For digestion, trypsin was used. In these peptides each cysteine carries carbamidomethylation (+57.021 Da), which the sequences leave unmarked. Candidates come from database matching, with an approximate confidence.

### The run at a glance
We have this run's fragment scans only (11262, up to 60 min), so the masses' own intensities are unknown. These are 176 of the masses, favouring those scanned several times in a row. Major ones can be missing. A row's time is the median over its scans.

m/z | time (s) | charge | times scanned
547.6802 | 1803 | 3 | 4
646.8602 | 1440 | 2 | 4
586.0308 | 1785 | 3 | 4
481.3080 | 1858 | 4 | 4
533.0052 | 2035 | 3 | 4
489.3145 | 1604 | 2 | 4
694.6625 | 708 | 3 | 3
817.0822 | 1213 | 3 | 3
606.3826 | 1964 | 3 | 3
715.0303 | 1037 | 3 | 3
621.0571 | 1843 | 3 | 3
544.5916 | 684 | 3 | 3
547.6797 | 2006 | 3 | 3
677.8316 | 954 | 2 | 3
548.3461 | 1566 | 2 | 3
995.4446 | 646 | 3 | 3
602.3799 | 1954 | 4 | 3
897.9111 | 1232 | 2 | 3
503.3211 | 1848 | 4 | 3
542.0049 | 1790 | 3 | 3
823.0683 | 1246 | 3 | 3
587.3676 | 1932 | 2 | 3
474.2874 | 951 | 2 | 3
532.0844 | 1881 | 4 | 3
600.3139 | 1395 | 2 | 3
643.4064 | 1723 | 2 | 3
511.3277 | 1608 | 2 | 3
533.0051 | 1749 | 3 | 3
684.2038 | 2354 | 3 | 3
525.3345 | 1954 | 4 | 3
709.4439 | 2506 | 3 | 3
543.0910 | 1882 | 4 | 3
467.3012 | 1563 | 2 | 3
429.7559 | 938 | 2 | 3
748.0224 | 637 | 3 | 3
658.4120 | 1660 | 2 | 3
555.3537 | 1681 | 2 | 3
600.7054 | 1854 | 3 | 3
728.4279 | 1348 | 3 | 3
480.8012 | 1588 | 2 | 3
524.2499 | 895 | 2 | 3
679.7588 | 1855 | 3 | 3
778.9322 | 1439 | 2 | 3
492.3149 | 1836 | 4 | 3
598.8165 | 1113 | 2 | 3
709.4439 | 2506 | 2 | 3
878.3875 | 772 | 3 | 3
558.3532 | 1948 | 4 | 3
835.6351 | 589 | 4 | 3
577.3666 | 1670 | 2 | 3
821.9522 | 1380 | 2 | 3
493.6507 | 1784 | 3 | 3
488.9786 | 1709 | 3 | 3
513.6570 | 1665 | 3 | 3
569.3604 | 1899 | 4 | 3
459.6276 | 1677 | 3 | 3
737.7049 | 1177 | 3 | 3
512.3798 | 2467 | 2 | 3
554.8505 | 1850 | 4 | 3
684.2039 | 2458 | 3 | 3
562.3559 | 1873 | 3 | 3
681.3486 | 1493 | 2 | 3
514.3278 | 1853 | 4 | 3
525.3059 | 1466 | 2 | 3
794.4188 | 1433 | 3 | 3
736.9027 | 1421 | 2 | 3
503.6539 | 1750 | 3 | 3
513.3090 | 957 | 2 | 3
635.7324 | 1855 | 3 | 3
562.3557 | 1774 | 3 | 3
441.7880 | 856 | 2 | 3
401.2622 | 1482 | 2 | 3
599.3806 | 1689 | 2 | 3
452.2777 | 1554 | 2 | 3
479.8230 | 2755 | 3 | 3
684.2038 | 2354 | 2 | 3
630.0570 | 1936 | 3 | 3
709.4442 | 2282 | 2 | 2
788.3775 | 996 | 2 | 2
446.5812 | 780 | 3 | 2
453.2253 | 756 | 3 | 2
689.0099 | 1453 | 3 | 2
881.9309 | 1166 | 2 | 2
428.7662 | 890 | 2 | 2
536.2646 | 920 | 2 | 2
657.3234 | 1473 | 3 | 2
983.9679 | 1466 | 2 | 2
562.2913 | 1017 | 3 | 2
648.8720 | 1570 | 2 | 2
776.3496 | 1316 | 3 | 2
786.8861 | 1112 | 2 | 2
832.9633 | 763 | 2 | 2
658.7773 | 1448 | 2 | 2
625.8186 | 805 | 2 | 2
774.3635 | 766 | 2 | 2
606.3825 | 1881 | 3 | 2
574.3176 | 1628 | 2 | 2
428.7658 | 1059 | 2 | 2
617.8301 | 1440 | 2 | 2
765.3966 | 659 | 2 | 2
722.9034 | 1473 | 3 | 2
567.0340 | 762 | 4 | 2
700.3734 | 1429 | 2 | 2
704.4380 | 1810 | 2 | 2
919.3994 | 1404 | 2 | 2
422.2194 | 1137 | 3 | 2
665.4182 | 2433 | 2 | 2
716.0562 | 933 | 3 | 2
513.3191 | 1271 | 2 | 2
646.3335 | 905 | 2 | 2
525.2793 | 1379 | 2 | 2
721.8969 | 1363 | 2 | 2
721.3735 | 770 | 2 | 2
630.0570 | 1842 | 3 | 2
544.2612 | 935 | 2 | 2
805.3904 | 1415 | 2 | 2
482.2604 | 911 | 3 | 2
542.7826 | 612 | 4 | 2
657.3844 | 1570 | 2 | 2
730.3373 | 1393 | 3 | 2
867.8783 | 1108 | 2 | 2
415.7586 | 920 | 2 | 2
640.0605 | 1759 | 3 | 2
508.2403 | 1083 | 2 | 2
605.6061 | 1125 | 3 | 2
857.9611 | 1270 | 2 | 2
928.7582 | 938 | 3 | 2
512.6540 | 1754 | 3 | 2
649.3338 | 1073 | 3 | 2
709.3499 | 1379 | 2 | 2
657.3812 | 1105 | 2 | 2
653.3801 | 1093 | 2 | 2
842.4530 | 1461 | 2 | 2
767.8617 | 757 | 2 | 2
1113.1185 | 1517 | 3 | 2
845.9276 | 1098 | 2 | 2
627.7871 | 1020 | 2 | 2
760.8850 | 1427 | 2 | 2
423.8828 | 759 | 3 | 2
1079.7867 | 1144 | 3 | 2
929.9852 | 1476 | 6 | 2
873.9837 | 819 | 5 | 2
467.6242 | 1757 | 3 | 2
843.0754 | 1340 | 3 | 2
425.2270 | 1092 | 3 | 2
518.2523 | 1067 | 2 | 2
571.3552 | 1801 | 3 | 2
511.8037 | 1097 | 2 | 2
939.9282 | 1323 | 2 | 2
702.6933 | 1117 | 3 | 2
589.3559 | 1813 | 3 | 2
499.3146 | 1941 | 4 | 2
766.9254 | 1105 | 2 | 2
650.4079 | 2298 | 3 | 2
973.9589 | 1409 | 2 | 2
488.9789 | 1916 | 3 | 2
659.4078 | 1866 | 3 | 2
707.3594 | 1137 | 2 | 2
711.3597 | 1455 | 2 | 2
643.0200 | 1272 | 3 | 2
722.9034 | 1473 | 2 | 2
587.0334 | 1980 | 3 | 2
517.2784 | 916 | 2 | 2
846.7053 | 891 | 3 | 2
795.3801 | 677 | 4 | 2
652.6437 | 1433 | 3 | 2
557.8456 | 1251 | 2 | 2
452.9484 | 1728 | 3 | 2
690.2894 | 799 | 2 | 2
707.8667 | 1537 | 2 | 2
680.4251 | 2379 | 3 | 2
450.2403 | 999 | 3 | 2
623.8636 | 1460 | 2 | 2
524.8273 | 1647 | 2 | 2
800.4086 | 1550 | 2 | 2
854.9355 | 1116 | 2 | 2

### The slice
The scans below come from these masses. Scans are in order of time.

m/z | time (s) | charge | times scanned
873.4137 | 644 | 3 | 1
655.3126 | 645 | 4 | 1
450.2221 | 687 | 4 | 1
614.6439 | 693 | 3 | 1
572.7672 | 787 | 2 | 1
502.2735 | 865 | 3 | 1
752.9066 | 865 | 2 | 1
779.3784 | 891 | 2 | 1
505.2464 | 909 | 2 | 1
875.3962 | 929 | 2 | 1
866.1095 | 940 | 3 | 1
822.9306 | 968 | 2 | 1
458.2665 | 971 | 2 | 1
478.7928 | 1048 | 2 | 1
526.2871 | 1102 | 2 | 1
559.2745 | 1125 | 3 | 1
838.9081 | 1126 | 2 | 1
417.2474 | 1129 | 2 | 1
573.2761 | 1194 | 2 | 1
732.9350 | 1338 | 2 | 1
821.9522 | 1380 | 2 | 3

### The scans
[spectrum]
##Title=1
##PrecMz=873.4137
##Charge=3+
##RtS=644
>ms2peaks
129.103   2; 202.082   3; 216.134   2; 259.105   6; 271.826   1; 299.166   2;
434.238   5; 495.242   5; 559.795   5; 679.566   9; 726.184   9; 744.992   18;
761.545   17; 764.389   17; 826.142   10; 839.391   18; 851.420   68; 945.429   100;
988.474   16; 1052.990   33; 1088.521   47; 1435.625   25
What each peak is: [(764.389, "y8"), (851.420, "y9"), (988.474, "y10"), (839.391, "y17^2"), (945.429, "y19^2"), (1052.990, "y21^2"), (1088.521, "y22^2"), (202.082, "b2"), (259.105, "b3"), (216.134, "SK internal")]
Top candidate: NSGLAASKPDSGVSEETHSTSTASAAR (confidence 0.90)

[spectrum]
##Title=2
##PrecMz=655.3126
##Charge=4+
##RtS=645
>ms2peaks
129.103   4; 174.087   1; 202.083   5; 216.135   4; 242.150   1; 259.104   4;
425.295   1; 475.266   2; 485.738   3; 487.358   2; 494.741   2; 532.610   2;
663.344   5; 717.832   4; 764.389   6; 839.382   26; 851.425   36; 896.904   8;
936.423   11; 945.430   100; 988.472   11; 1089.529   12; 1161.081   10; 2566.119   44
The same neutral mass as scan 1, in a different charge state and at about the same time. Recurring here: that scan's b2, b3, y8, y9, y10, y17^2 and y19^2.
What each peak is: [(475.266, "y5"), (663.344, "y7"), (764.389, "y8"), (851.425, "y9"), (988.472, "y10"), (494.741, "y10^2"), (1089.529, "y11"), (717.832, "y14^2"), (839.382, "y17^2"), (896.904, "y18^2"), (945.430, "y19^2"), (202.083, "b2"), (259.104, "b3"), (485.738, "y10-18^2"), (936.423, "y19-18^2"), (174.087, "a2"), (216.135, "SK internal"), (242.150, "GLA internal")]
Top candidate: NSGLAASKPDSGVSEETHSTSTASAAR (confidence 0.90)

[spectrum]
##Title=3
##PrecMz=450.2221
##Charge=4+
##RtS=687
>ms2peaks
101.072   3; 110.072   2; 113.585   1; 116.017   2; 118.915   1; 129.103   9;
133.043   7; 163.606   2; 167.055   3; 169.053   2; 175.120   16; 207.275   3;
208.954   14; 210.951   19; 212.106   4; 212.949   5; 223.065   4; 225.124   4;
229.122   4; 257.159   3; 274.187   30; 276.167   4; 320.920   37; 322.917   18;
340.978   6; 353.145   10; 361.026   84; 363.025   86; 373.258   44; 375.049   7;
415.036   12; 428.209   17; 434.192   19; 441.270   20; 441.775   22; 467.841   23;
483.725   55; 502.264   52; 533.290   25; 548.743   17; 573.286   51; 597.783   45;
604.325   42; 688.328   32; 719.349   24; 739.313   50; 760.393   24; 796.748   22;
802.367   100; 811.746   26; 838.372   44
What each peak is: [(175.120, "y1"), (274.187, "y2"), (373.258, "y3"), (533.290, "y4"), (604.325, "y5"), (719.349, "y6"), (838.372, "b7"), (483.725, "b8^2"), (597.783, "b10^2"), (257.159, "y2-17"), (101.072, "imm(Q)"), (110.072, "imm(H)"), (133.043, "imm(C(cam))")]
Top candidate: VSQDRDHQIDACVVR (confidence 0.99)

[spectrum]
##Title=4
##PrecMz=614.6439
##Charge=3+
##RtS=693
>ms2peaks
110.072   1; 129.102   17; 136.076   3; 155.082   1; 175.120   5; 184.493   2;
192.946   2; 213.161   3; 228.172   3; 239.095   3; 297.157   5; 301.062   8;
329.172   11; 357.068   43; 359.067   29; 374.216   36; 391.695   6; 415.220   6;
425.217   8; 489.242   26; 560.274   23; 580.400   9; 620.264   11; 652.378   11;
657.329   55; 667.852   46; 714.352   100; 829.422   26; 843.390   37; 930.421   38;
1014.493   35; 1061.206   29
What each peak is: [(175.120, "y1"), (374.216, "y4"), (489.242, "y5"), (560.274, "y6"), (657.329, "y7"), (329.172, "y7^2"), (714.352, "y8"), (843.390, "y9"), (930.421, "y10"), (228.172, "b2"), (652.378, "b6"), (391.695, "b7-17^2"), (155.082, "GP internal"), (297.157, "PAQ internal"), (425.217, "PAQQ internal")]
Top candidate: KVPAQQM[+15.9949]LSEGPADGAAR (confidence 0.99)

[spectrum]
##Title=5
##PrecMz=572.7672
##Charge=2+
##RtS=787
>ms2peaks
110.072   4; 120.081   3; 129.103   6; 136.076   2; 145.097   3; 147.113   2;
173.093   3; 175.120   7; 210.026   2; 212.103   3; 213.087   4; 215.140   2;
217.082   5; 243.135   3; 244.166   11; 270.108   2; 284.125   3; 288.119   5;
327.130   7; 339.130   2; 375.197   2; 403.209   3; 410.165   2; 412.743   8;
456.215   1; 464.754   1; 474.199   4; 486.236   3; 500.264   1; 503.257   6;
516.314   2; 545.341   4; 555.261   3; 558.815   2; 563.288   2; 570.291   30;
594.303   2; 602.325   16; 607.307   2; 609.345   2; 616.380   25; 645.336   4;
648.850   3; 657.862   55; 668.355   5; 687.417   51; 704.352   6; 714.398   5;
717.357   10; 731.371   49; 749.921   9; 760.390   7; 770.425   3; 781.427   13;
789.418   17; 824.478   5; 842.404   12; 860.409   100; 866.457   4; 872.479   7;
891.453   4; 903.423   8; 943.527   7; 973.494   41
What each peak is: [(147.113, "y1"), (244.166, "y2"), (570.291, "y5"), (717.357, "y6"), (903.423, "y8"), (129.103, "y1-18"), (456.215, "y4-17"), (339.130, "b4-18"), (410.165, "b5-18"), (120.081, "imm(F)")]
Top candidate: SGPDAFPNDPK (confidence 0.90)
Likely co-fragmented peptide: TAIEEVQAER, 2+, precursor 573.29. Ions: b2 173.093, y1 175.120, y3 375.197, y4 503.257, y5 602.325, y6 731.371, y7 860.409, y8 973.494

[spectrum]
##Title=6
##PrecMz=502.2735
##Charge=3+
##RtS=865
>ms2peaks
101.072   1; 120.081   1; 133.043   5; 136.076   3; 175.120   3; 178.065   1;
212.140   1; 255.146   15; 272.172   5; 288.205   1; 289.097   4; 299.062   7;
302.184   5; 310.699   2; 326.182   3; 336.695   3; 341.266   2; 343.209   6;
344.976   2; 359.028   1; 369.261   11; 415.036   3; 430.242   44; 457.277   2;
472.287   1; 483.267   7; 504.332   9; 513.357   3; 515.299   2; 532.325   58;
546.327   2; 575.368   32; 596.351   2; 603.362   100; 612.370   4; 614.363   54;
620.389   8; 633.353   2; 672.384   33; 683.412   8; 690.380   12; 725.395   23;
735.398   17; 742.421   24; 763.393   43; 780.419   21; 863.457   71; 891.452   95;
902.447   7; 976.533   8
What each peak is: [(175.120, "y1"), (272.172, "y2"), (343.209, "y3"), (430.242, "y4"), (614.363, "y6"), (742.421, "y7"), (902.447, "y8"), (369.261, "b3"), (532.325, "b4"), (603.362, "b5"), (302.184, "b5^2"), (763.393, "b6"), (891.452, "b7"), (255.146, "y2-17"), (326.182, "y3-17"), (483.267, "y5-18"), (596.351, "y6-18"), (725.395, "y7-17"), (515.299, "b4-17"), (341.266, "a3"), (504.332, "a4"), (575.368, "a5"), (735.398, "a6"), (863.457, "a7"), (289.097, "CQ internal"), (101.072, "imm(Q)"), (133.043, "imm(C(cam))"), (136.076, "imm(Y)")]
Top candidate: RVLYACQLASAPR (confidence 0.99)

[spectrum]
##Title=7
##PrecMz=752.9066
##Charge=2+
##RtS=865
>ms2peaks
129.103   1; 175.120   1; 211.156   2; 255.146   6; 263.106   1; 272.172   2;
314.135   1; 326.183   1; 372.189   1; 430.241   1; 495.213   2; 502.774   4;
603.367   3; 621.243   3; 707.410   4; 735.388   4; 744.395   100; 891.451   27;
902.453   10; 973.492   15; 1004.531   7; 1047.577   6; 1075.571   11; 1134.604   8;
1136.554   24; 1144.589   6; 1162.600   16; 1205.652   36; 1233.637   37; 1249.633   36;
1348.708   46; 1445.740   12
The same neutral mass as scan 6, in a different charge state and at about the same time. The peaks in common include scan 6's b5, b7, y1, y2, y4 and y8.
What each peak is: [(175.120, "y1"), (272.172, "y2"), (430.241, "y4"), (902.453, "y8"), (973.492, "y9"), (1136.554, "y10"), (1249.633, "y11"), (1348.708, "y12"), (603.367, "b5"), (891.451, "b7"), (1004.531, "b8"), (502.774, "b8^2"), (1075.571, "b9"), (1162.600, "b10"), (1233.637, "b11"), (255.146, "y2-17"), (326.183, "y3-17"), (1144.589, "b10-18"), (1047.577, "a9"), (1134.604, "a10"), (1205.652, "a11"), (744.395, "parent-17^2")]
Top candidate: RVLYACQLASAPR (confidence 0.99)

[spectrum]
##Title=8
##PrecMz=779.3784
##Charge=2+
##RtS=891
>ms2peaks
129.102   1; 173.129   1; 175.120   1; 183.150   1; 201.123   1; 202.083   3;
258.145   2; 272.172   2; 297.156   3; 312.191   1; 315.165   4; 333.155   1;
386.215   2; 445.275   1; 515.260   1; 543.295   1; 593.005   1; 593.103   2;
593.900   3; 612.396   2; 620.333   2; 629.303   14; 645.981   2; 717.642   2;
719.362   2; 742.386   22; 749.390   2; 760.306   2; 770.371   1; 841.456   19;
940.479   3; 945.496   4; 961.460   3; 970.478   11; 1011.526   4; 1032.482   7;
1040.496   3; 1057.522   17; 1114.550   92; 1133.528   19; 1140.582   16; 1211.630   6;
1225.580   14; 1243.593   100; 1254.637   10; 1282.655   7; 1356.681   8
What each peak is: [(175.120, "y1"), (272.172, "y2"), (386.215, "y3"), (515.260, "y4"), (629.303, "y5"), (742.386, "y6"), (841.456, "y7"), (1057.522, "y9"), (1114.550, "y10"), (1243.593, "y11"), (1356.681, "y12"), (202.083, "b2"), (315.165, "b3"), (1040.496, "y9-17"), (1225.580, "y11-18"), (297.156, "b3-18"), (770.371, "parent-18^2"), (173.129, "SI-28 internal"), (201.123, "SI internal")]
Top candidate: NSIEGSEVLNENPR (confidence 0.99)

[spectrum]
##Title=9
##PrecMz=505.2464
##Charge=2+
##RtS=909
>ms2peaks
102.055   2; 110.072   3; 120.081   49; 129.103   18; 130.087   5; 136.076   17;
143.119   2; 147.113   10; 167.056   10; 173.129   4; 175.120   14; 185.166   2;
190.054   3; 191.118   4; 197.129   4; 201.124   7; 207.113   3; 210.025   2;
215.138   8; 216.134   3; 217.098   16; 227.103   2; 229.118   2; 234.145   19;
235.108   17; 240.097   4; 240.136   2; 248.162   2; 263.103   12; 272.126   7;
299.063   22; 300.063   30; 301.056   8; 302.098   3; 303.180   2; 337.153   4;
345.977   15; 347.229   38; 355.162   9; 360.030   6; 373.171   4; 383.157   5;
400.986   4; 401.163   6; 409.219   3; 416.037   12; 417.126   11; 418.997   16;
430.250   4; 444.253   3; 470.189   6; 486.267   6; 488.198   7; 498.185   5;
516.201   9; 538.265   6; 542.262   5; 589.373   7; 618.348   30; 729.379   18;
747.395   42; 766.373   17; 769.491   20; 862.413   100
What each peak is: [(147.113, "y1"), (234.145, "y2"), (347.229, "y3"), (618.348, "y6"), (747.395, "y7"), (862.413, "y8"), (263.103, "b2"), (129.103, "y1-18"), (130.087, "y1-17"), (216.134, "y2-18"), (215.138, "y4-17^2"), (729.379, "y7-18"), (235.108, "a2"), (173.129, "LS-28 internal"), (201.124, "LS internal"), (272.126, "DGV internal"), (302.098, "EDG internal"), (417.126, "DEDG internal"), (102.055, "imm(E)"), (120.081, "imm(F)")]
Top candidate: FDEDGVLSK (confidence 0.99)

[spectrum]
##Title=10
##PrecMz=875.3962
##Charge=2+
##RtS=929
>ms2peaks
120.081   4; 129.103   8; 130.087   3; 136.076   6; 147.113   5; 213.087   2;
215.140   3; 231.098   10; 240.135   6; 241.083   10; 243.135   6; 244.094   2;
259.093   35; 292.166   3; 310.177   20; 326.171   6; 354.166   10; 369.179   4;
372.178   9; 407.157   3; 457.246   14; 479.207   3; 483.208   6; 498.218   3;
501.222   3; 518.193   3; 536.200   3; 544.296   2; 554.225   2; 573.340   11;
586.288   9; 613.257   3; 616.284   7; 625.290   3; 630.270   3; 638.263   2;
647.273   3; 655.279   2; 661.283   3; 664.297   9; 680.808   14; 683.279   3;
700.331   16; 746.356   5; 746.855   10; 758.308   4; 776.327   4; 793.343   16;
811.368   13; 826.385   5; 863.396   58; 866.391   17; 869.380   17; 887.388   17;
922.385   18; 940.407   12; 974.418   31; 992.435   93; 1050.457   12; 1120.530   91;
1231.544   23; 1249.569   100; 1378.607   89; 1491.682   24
What each peak is: [(147.113, "y1"), (310.177, "y2"), (457.246, "y3"), (586.288, "y4"), (700.331, "y5"), (863.396, "y6"), (992.435, "y7"), (1120.530, "y8"), (1249.569, "y9"), (625.290, "y9^2"), (1378.607, "y10"), (1491.682, "y11"), (746.356, "y11^2"), (259.093, "b2"), (372.178, "b3"), (501.222, "b4"), (630.270, "b5"), (887.388, "b7"), (1050.457, "b8"), (647.273, "b10^2"), (129.103, "y1-18"), (130.087, "y1-17"), (292.166, "y2-18"), (974.418, "y7-18"), (616.284, "y9-18^2"), (680.808, "y10-18^2"), (241.083, "b2-18"), (354.166, "b3-18"), (483.208, "b4-18"), (869.380, "b7-18"), (638.263, "b10-18^2"), (793.343, "b12-18^2"), (231.098, "a2"), (866.391, "parent-18^2"), (215.140, "EI-28 internal"), (243.135, "EI internal"), (244.094, "NE internal"), (407.157, "EYN internal"), (536.200, "EYNE internal"), (554.225, "YNEF internal"), (120.081, "imm(F)"), (136.076, "imm(Y)"), (746.855, "y11^2 iso1")]
Top candidate: EEIEEKEYNEFYK (confidence 0.99)

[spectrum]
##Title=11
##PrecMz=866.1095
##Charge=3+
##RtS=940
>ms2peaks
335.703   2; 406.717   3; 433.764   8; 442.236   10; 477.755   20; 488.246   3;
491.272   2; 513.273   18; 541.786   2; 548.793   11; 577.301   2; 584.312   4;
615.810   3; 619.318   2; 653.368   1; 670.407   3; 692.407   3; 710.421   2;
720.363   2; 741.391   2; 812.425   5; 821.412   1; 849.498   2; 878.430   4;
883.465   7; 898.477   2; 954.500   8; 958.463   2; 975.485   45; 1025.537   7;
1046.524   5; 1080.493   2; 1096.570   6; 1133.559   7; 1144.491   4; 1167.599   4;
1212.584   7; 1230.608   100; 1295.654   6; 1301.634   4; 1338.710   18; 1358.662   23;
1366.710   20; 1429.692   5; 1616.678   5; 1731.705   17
What each peak is: [(619.318, "y6"), (720.363, "y7"), (821.412, "y8"), (878.430, "y9"), (975.485, "y10"), (488.246, "y10^2"), (1046.524, "y11"), (1133.559, "y12"), (1230.608, "y13"), (615.810, "y13^2"), (1301.634, "y14"), (1358.662, "y15"), (1429.692, "y16"), (741.391, "b7"), (812.425, "b8"), (406.717, "b8^2"), (883.465, "b9"), (442.236, "b9^2"), (954.500, "b10"), (477.755, "b10^2"), (1025.537, "b11"), (513.273, "b11^2"), (1096.570, "b12"), (548.793, "b12^2"), (1167.599, "b13"), (584.312, "b13^2"), (1366.710, "b16"), (958.463, "y10-17"), (1212.584, "y13-18"), (1338.710, "a16")]
Top candidate: LREAEAAAAAAAAAGAPSAPGTTGASQTR (confidence 0.99)

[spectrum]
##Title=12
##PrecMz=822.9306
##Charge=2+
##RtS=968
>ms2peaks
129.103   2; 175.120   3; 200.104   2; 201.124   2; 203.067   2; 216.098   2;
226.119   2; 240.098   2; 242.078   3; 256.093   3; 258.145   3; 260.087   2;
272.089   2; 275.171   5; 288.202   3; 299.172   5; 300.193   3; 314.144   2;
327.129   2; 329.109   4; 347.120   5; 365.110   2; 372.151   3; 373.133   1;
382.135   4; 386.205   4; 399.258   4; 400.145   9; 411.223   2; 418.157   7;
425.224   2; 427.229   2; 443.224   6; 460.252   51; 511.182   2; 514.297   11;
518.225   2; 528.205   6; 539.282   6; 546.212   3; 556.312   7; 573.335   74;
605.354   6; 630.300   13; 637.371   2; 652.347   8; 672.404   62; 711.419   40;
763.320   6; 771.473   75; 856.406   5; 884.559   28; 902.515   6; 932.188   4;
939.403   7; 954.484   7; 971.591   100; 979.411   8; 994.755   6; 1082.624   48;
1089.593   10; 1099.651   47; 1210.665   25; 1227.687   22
What each peak is: [(275.171, "y2"), (460.252, "y4"), (573.335, "y5"), (672.404, "y6"), (771.473, "y7"), (884.559, "y8"), (971.591, "y9"), (1099.651, "y10"), (260.087, "b3"), (347.120, "b4"), (418.157, "b5"), (546.212, "b6"), (129.103, "y1-18"), (258.145, "y2-17"), (386.205, "y3-17"), (443.224, "y4-17"), (556.312, "y5-17"), (1082.624, "y10-17"), (605.354, "y11-18^2"), (242.078, "b3-18"), (329.109, "b4-18"), (400.145, "b5-18"), (528.205, "b6-18"), (518.225, "a6"), (200.104, "AQ internal"), (201.124, "SI internal"), (203.067, "SD internal"), (216.098, "QS internal"), (299.172, "LGQ internal"), (300.193, "SIV internal"), (314.144, "GQQ internal"), (399.258, "SIVV internal"), (427.229, "LGQQ internal")]
Top candidate: GSDSAQQSIVVLGQQK (confidence 0.99)

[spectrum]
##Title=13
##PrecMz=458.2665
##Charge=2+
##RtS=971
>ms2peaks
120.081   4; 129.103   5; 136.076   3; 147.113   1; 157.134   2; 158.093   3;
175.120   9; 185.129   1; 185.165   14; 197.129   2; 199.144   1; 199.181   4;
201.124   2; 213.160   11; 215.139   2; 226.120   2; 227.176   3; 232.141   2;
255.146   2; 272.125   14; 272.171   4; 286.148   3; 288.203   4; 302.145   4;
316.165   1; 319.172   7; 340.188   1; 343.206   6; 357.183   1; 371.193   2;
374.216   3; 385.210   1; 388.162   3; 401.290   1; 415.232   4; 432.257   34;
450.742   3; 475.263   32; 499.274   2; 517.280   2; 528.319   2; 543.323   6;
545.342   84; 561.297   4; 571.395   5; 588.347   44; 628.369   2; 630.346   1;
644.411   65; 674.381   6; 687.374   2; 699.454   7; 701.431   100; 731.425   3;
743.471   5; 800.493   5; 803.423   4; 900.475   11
What each peak is: [(175.120, "y1"), (232.141, "y2"), (319.172, "y3"), (432.257, "y4"), (545.342, "y5"), (644.411, "y6"), (743.471, "y7"), (272.125, "b3"), (371.193, "b4"), (158.093, "y1-17"), (302.145, "y3-17"), (415.232, "y4-17"), (528.319, "y5-17"), (185.165, "VL-28 internal"), (199.144, "VV internal"), (199.181, "LL-28 internal"), (201.124, "LS internal"), (213.160, "VL internal"), (227.176, "LL internal")]
Top candidate: GDVVLLSGR (confidence 0.99)

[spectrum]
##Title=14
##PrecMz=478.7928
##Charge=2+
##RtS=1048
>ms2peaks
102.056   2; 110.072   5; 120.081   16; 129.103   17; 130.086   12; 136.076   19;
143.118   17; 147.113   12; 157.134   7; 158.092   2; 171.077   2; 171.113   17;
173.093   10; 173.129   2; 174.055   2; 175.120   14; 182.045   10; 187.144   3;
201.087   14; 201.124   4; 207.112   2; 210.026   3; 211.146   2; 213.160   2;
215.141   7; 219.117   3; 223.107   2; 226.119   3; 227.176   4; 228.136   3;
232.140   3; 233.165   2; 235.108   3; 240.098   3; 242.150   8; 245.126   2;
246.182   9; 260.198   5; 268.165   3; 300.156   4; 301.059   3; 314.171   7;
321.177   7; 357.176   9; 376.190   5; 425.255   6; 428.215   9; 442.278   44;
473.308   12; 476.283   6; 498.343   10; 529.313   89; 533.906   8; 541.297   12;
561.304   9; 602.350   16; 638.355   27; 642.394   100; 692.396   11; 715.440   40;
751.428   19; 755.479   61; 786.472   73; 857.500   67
What each peak is: [(147.113, "y1"), (246.182, "y2"), (602.350, "y5"), (715.440, "y6"), (786.472, "y7"), (171.113, "b2"), (242.150, "b3"), (129.103, "y1-18"), (130.086, "y1-17"), (143.118, "a2"), (357.176, "LQD internal")]
Top candidate: LGAILQDVK (confidence 0.60); else LQLENVIK (confidence 0.10)
Different peptides fit this precursor.

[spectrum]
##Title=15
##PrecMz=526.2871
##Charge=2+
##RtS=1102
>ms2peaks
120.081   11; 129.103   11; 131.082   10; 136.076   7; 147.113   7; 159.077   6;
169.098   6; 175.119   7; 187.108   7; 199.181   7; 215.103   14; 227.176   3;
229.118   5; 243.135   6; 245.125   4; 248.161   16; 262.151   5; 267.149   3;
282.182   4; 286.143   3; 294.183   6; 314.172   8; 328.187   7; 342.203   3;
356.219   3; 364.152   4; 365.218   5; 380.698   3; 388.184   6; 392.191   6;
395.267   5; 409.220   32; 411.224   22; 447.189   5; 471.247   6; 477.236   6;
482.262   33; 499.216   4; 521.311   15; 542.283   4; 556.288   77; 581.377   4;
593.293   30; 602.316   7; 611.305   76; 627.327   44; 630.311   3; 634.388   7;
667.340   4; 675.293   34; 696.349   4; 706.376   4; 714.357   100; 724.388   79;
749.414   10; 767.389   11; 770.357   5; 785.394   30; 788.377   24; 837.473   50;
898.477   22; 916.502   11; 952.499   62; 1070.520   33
What each peak is: [(147.113, "y1"), (248.161, "y2"), (411.224, "y3"), (482.262, "y4"), (611.305, "y5"), (724.388, "y6"), (837.473, "y7"), (952.499, "y8"), (215.103, "b2"), (328.187, "b3"), (129.103, "y1-18"), (593.293, "y5-18"), (706.376, "y6-18"), (187.108, "a2"), (314.172, "IEA internal"), (342.203, "DLI internal"), (356.219, "LIE internal"), (364.152, "EAY internal"), (471.247, "DLIE internal"), (477.236, "IEAY internal"), (136.076, "imm(Y)")]
Top candidate: VDLIEAYTK (confidence 0.99)
Likely co-fragmented peptide: SAESKGDLASAFFSR, 3+, precursor 524.93. Ions: b2 159.077, y1 175.119, y2 262.151, y3 409.220, y4 556.288, y5 627.327, b7 675.293, y6 714.357, y7 785.394, b8 788.377, y8 898.477, y10 1070.520

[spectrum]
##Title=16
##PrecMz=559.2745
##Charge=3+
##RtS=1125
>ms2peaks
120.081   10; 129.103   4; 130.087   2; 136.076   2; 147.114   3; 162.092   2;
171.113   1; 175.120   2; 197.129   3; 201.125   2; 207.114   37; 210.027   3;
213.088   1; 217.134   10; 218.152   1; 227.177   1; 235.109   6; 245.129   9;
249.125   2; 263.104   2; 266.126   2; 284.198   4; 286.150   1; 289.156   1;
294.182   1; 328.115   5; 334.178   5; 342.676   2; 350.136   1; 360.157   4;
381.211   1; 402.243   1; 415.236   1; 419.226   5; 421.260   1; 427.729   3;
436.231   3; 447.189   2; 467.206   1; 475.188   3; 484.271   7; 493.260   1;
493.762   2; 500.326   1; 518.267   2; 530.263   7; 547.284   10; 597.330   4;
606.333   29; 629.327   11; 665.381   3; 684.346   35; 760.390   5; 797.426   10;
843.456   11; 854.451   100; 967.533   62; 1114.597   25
What each peak is: [(147.114, "y1"), (218.152, "y2"), (419.226, "y4"), (547.284, "y5"), (684.346, "y6"), (342.676, "y6^2"), (797.426, "y7"), (854.451, "y8"), (427.729, "y8^2"), (967.533, "y9"), (484.271, "y9^2"), (1114.597, "y10"), (606.333, "y11^2"), (235.109, "b2"), (350.136, "b3"), (129.103, "y1-18"), (130.087, "y1-17"), (201.125, "y2-17"), (530.263, "y5-17"), (597.330, "y11-18^2"), (207.114, "a2"), (171.113, "LG internal"), (213.088, "DP internal"), (217.134, "PF-28 internal"), (245.129, "PF internal"), (263.104, "FD internal"), (266.126, "HQ internal"), (284.198, "LGL internal"), (328.115, "DDP internal"), (360.157, "DPF internal"), (415.236, "PFLG internal"), (421.260, "LGLH internal"), (436.231, "GLHQ internal"), (665.381, "PFLGLH internal"), (120.081, "imm(F)")]
Top candidate: SFDDPFLGLHQNSAK (confidence 0.99)

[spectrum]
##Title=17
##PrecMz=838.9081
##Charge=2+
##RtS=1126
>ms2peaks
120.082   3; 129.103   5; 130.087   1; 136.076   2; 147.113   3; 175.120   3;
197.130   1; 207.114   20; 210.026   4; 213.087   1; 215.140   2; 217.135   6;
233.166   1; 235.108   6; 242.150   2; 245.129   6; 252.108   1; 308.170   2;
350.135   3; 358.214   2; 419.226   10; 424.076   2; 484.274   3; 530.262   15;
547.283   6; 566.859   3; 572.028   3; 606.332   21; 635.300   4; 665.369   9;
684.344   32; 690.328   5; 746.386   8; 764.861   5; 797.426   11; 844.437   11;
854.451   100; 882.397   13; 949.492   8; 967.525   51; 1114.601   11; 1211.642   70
What each peak is: [(147.113, "y1"), (419.226, "y4"), (547.283, "y5"), (684.344, "y6"), (797.426, "y7"), (854.451, "y8"), (967.525, "y9"), (484.274, "y9^2"), (1114.601, "y10"), (1211.642, "y11"), (606.332, "y11^2"), (235.108, "b2"), (350.135, "b3"), (129.103, "y1-18"), (130.087, "y1-17"), (530.262, "y5-17"), (207.114, "a2"), (213.087, "DP internal"), (217.135, "PF-28 internal"), (245.129, "PF internal"), (308.170, "GLH internal"), (358.214, "PFL internal"), (120.082, "imm(F)")]
Top candidate: SFDDPFLGLHQNSAK as its M+1 isotope (confidence 0.99)

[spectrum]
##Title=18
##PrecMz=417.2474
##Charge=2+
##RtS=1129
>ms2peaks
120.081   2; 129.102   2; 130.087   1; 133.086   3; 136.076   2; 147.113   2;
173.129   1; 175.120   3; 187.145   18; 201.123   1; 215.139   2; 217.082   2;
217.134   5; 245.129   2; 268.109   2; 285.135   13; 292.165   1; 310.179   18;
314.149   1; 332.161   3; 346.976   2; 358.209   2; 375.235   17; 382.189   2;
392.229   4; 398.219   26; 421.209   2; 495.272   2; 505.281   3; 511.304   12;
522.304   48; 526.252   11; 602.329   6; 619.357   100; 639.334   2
What each peak is: [(175.120, "y1"), (375.235, "y3"), (522.304, "y4"), (619.357, "y5"), (310.179, "y5^2"), (215.139, "b2"), (358.209, "y3-17"), (505.281, "y4-17"), (602.329, "y5-17"), (187.145, "a2"), (173.129, "SI-28 internal"), (201.123, "SI internal"), (217.134, "PF-28 internal"), (245.129, "PF internal"), (314.149, "PFS-18 internal"), (332.161, "PFS internal"), (120.081, "imm(F)")]
Top candidate: TLPFSIR (confidence 0.98)

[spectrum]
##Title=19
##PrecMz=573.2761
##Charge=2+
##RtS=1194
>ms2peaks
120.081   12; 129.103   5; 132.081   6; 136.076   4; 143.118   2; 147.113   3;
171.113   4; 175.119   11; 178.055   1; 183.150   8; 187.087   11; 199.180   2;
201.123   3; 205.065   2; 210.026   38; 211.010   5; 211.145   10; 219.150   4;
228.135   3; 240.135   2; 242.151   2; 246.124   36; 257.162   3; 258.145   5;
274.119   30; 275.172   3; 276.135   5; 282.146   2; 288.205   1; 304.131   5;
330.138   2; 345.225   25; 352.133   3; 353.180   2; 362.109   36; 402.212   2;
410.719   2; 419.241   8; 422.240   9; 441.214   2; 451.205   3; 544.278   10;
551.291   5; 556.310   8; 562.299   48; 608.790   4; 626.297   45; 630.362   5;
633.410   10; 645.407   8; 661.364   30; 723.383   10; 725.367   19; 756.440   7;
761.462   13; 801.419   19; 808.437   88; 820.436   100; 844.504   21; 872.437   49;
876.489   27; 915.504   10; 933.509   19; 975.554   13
What each peak is: [(147.113, "y1"), (275.172, "y2"), (422.240, "y3"), (626.297, "y5"), (725.367, "y6"), (872.437, "y7"), (274.119, "b2"), (129.103, "y1-18"), (257.162, "y2-18"), (258.145, "y2-17"), (562.299, "y5-64"), (661.364, "y6-64"), (808.437, "y7-64"), (246.124, "a2"), (304.131, "VGM[+15.9949] internal"), (352.133, "GM[+15.9949]F internal"), (451.205, "FVGM[+15.9949] internal"), (120.081, "imm(F)")]
Top candidate: SWFVGM[+15.9949]FQK (confidence 0.99)

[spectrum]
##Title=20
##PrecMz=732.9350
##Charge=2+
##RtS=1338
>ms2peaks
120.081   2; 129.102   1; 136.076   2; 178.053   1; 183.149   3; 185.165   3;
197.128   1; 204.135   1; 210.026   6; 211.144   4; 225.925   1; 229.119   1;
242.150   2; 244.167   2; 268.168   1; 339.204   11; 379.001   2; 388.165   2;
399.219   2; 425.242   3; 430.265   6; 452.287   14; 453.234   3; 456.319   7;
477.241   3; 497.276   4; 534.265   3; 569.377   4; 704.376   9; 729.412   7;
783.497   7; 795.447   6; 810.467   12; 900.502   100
What each peak is: [(204.135, "y2"), (477.241, "y4"), (534.265, "y5"), (704.376, "y7"), (900.502, "y9"), (211.144, "b2"), (452.287, "b4"), (129.102, "y1-18"), (183.149, "a2"), (197.128, "PV internal"), (242.150, "LQ internal"), (268.168, "PVA internal"), (339.204, "PLQ internal"), (388.165, "AVGC internal")]
Top candidate: LPLQIPVAVGCIGK (confidence 0.98)

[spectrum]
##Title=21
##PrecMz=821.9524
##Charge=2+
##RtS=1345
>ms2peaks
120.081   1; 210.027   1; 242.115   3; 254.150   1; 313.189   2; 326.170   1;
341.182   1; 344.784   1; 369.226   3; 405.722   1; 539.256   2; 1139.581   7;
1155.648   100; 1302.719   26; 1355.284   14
What each peak is: [(369.226, "y3"), (1155.648, "y11"), (1302.719, "y12"), (242.115, "b3"), (341.182, "b4"), (313.189, "a4"), (254.150, "PGV internal"), (120.081, "imm(F)")]
Top candidate: SPGVFPTFSVAAIPPR (confidence 0.90)

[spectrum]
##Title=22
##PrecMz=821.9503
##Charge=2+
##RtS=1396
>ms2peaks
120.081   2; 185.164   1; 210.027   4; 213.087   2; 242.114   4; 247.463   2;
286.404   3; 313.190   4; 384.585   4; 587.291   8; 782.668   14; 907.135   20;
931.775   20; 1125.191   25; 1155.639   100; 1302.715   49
Same precursor as scan 21. The peaks in common include that scan's b3, y11 and y12.
What each peak is: [(1155.639, "y11"), (1302.715, "y12"), (242.114, "b3"), (120.081, "imm(F)")]
Top candidate: SPGVFPTFSVAAIPPR (confidence 0.60)

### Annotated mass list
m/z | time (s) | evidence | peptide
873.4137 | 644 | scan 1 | NSGLAASKPDSGVSEETHSTSTASAAR
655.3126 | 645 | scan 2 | NSGLAASKPDSGVSEETHSTSTASAAR
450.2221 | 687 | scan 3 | VSQDRDHQIDACVVR
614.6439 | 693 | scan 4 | KVPAQQM[+15.9949]LSEGPADGAAR
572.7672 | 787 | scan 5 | SGPDAFPNDPK
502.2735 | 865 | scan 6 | RVLYACQLASAPR
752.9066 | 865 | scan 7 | RVLYACQLASAPR
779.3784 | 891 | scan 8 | NSIEGSEVLNENPR
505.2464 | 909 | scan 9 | FDEDGVLSK
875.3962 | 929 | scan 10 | EEIEEKEYNEFYK
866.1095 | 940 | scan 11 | LREAEAAAAAAAAAGAPSAPGTTGASQTR
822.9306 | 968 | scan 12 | GSDSAQQSIVVLGQQK
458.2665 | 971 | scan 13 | GDVVLLSGR
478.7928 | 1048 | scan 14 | LGAILQDVK (uncertain)
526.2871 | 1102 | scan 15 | VDLIEAYTK
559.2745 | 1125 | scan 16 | SFDDPFLGLHQNSAK
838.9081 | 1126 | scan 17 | SFDDPFLGLHQNSAK as its M+1 isotope
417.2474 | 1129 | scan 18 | TLPFSIR
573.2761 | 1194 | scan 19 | SWFVGM[+15.9949]FQK
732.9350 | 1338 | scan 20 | LPLQIPVAVGCIGK
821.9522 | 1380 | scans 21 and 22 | SPGVFPTFSVAAIPPR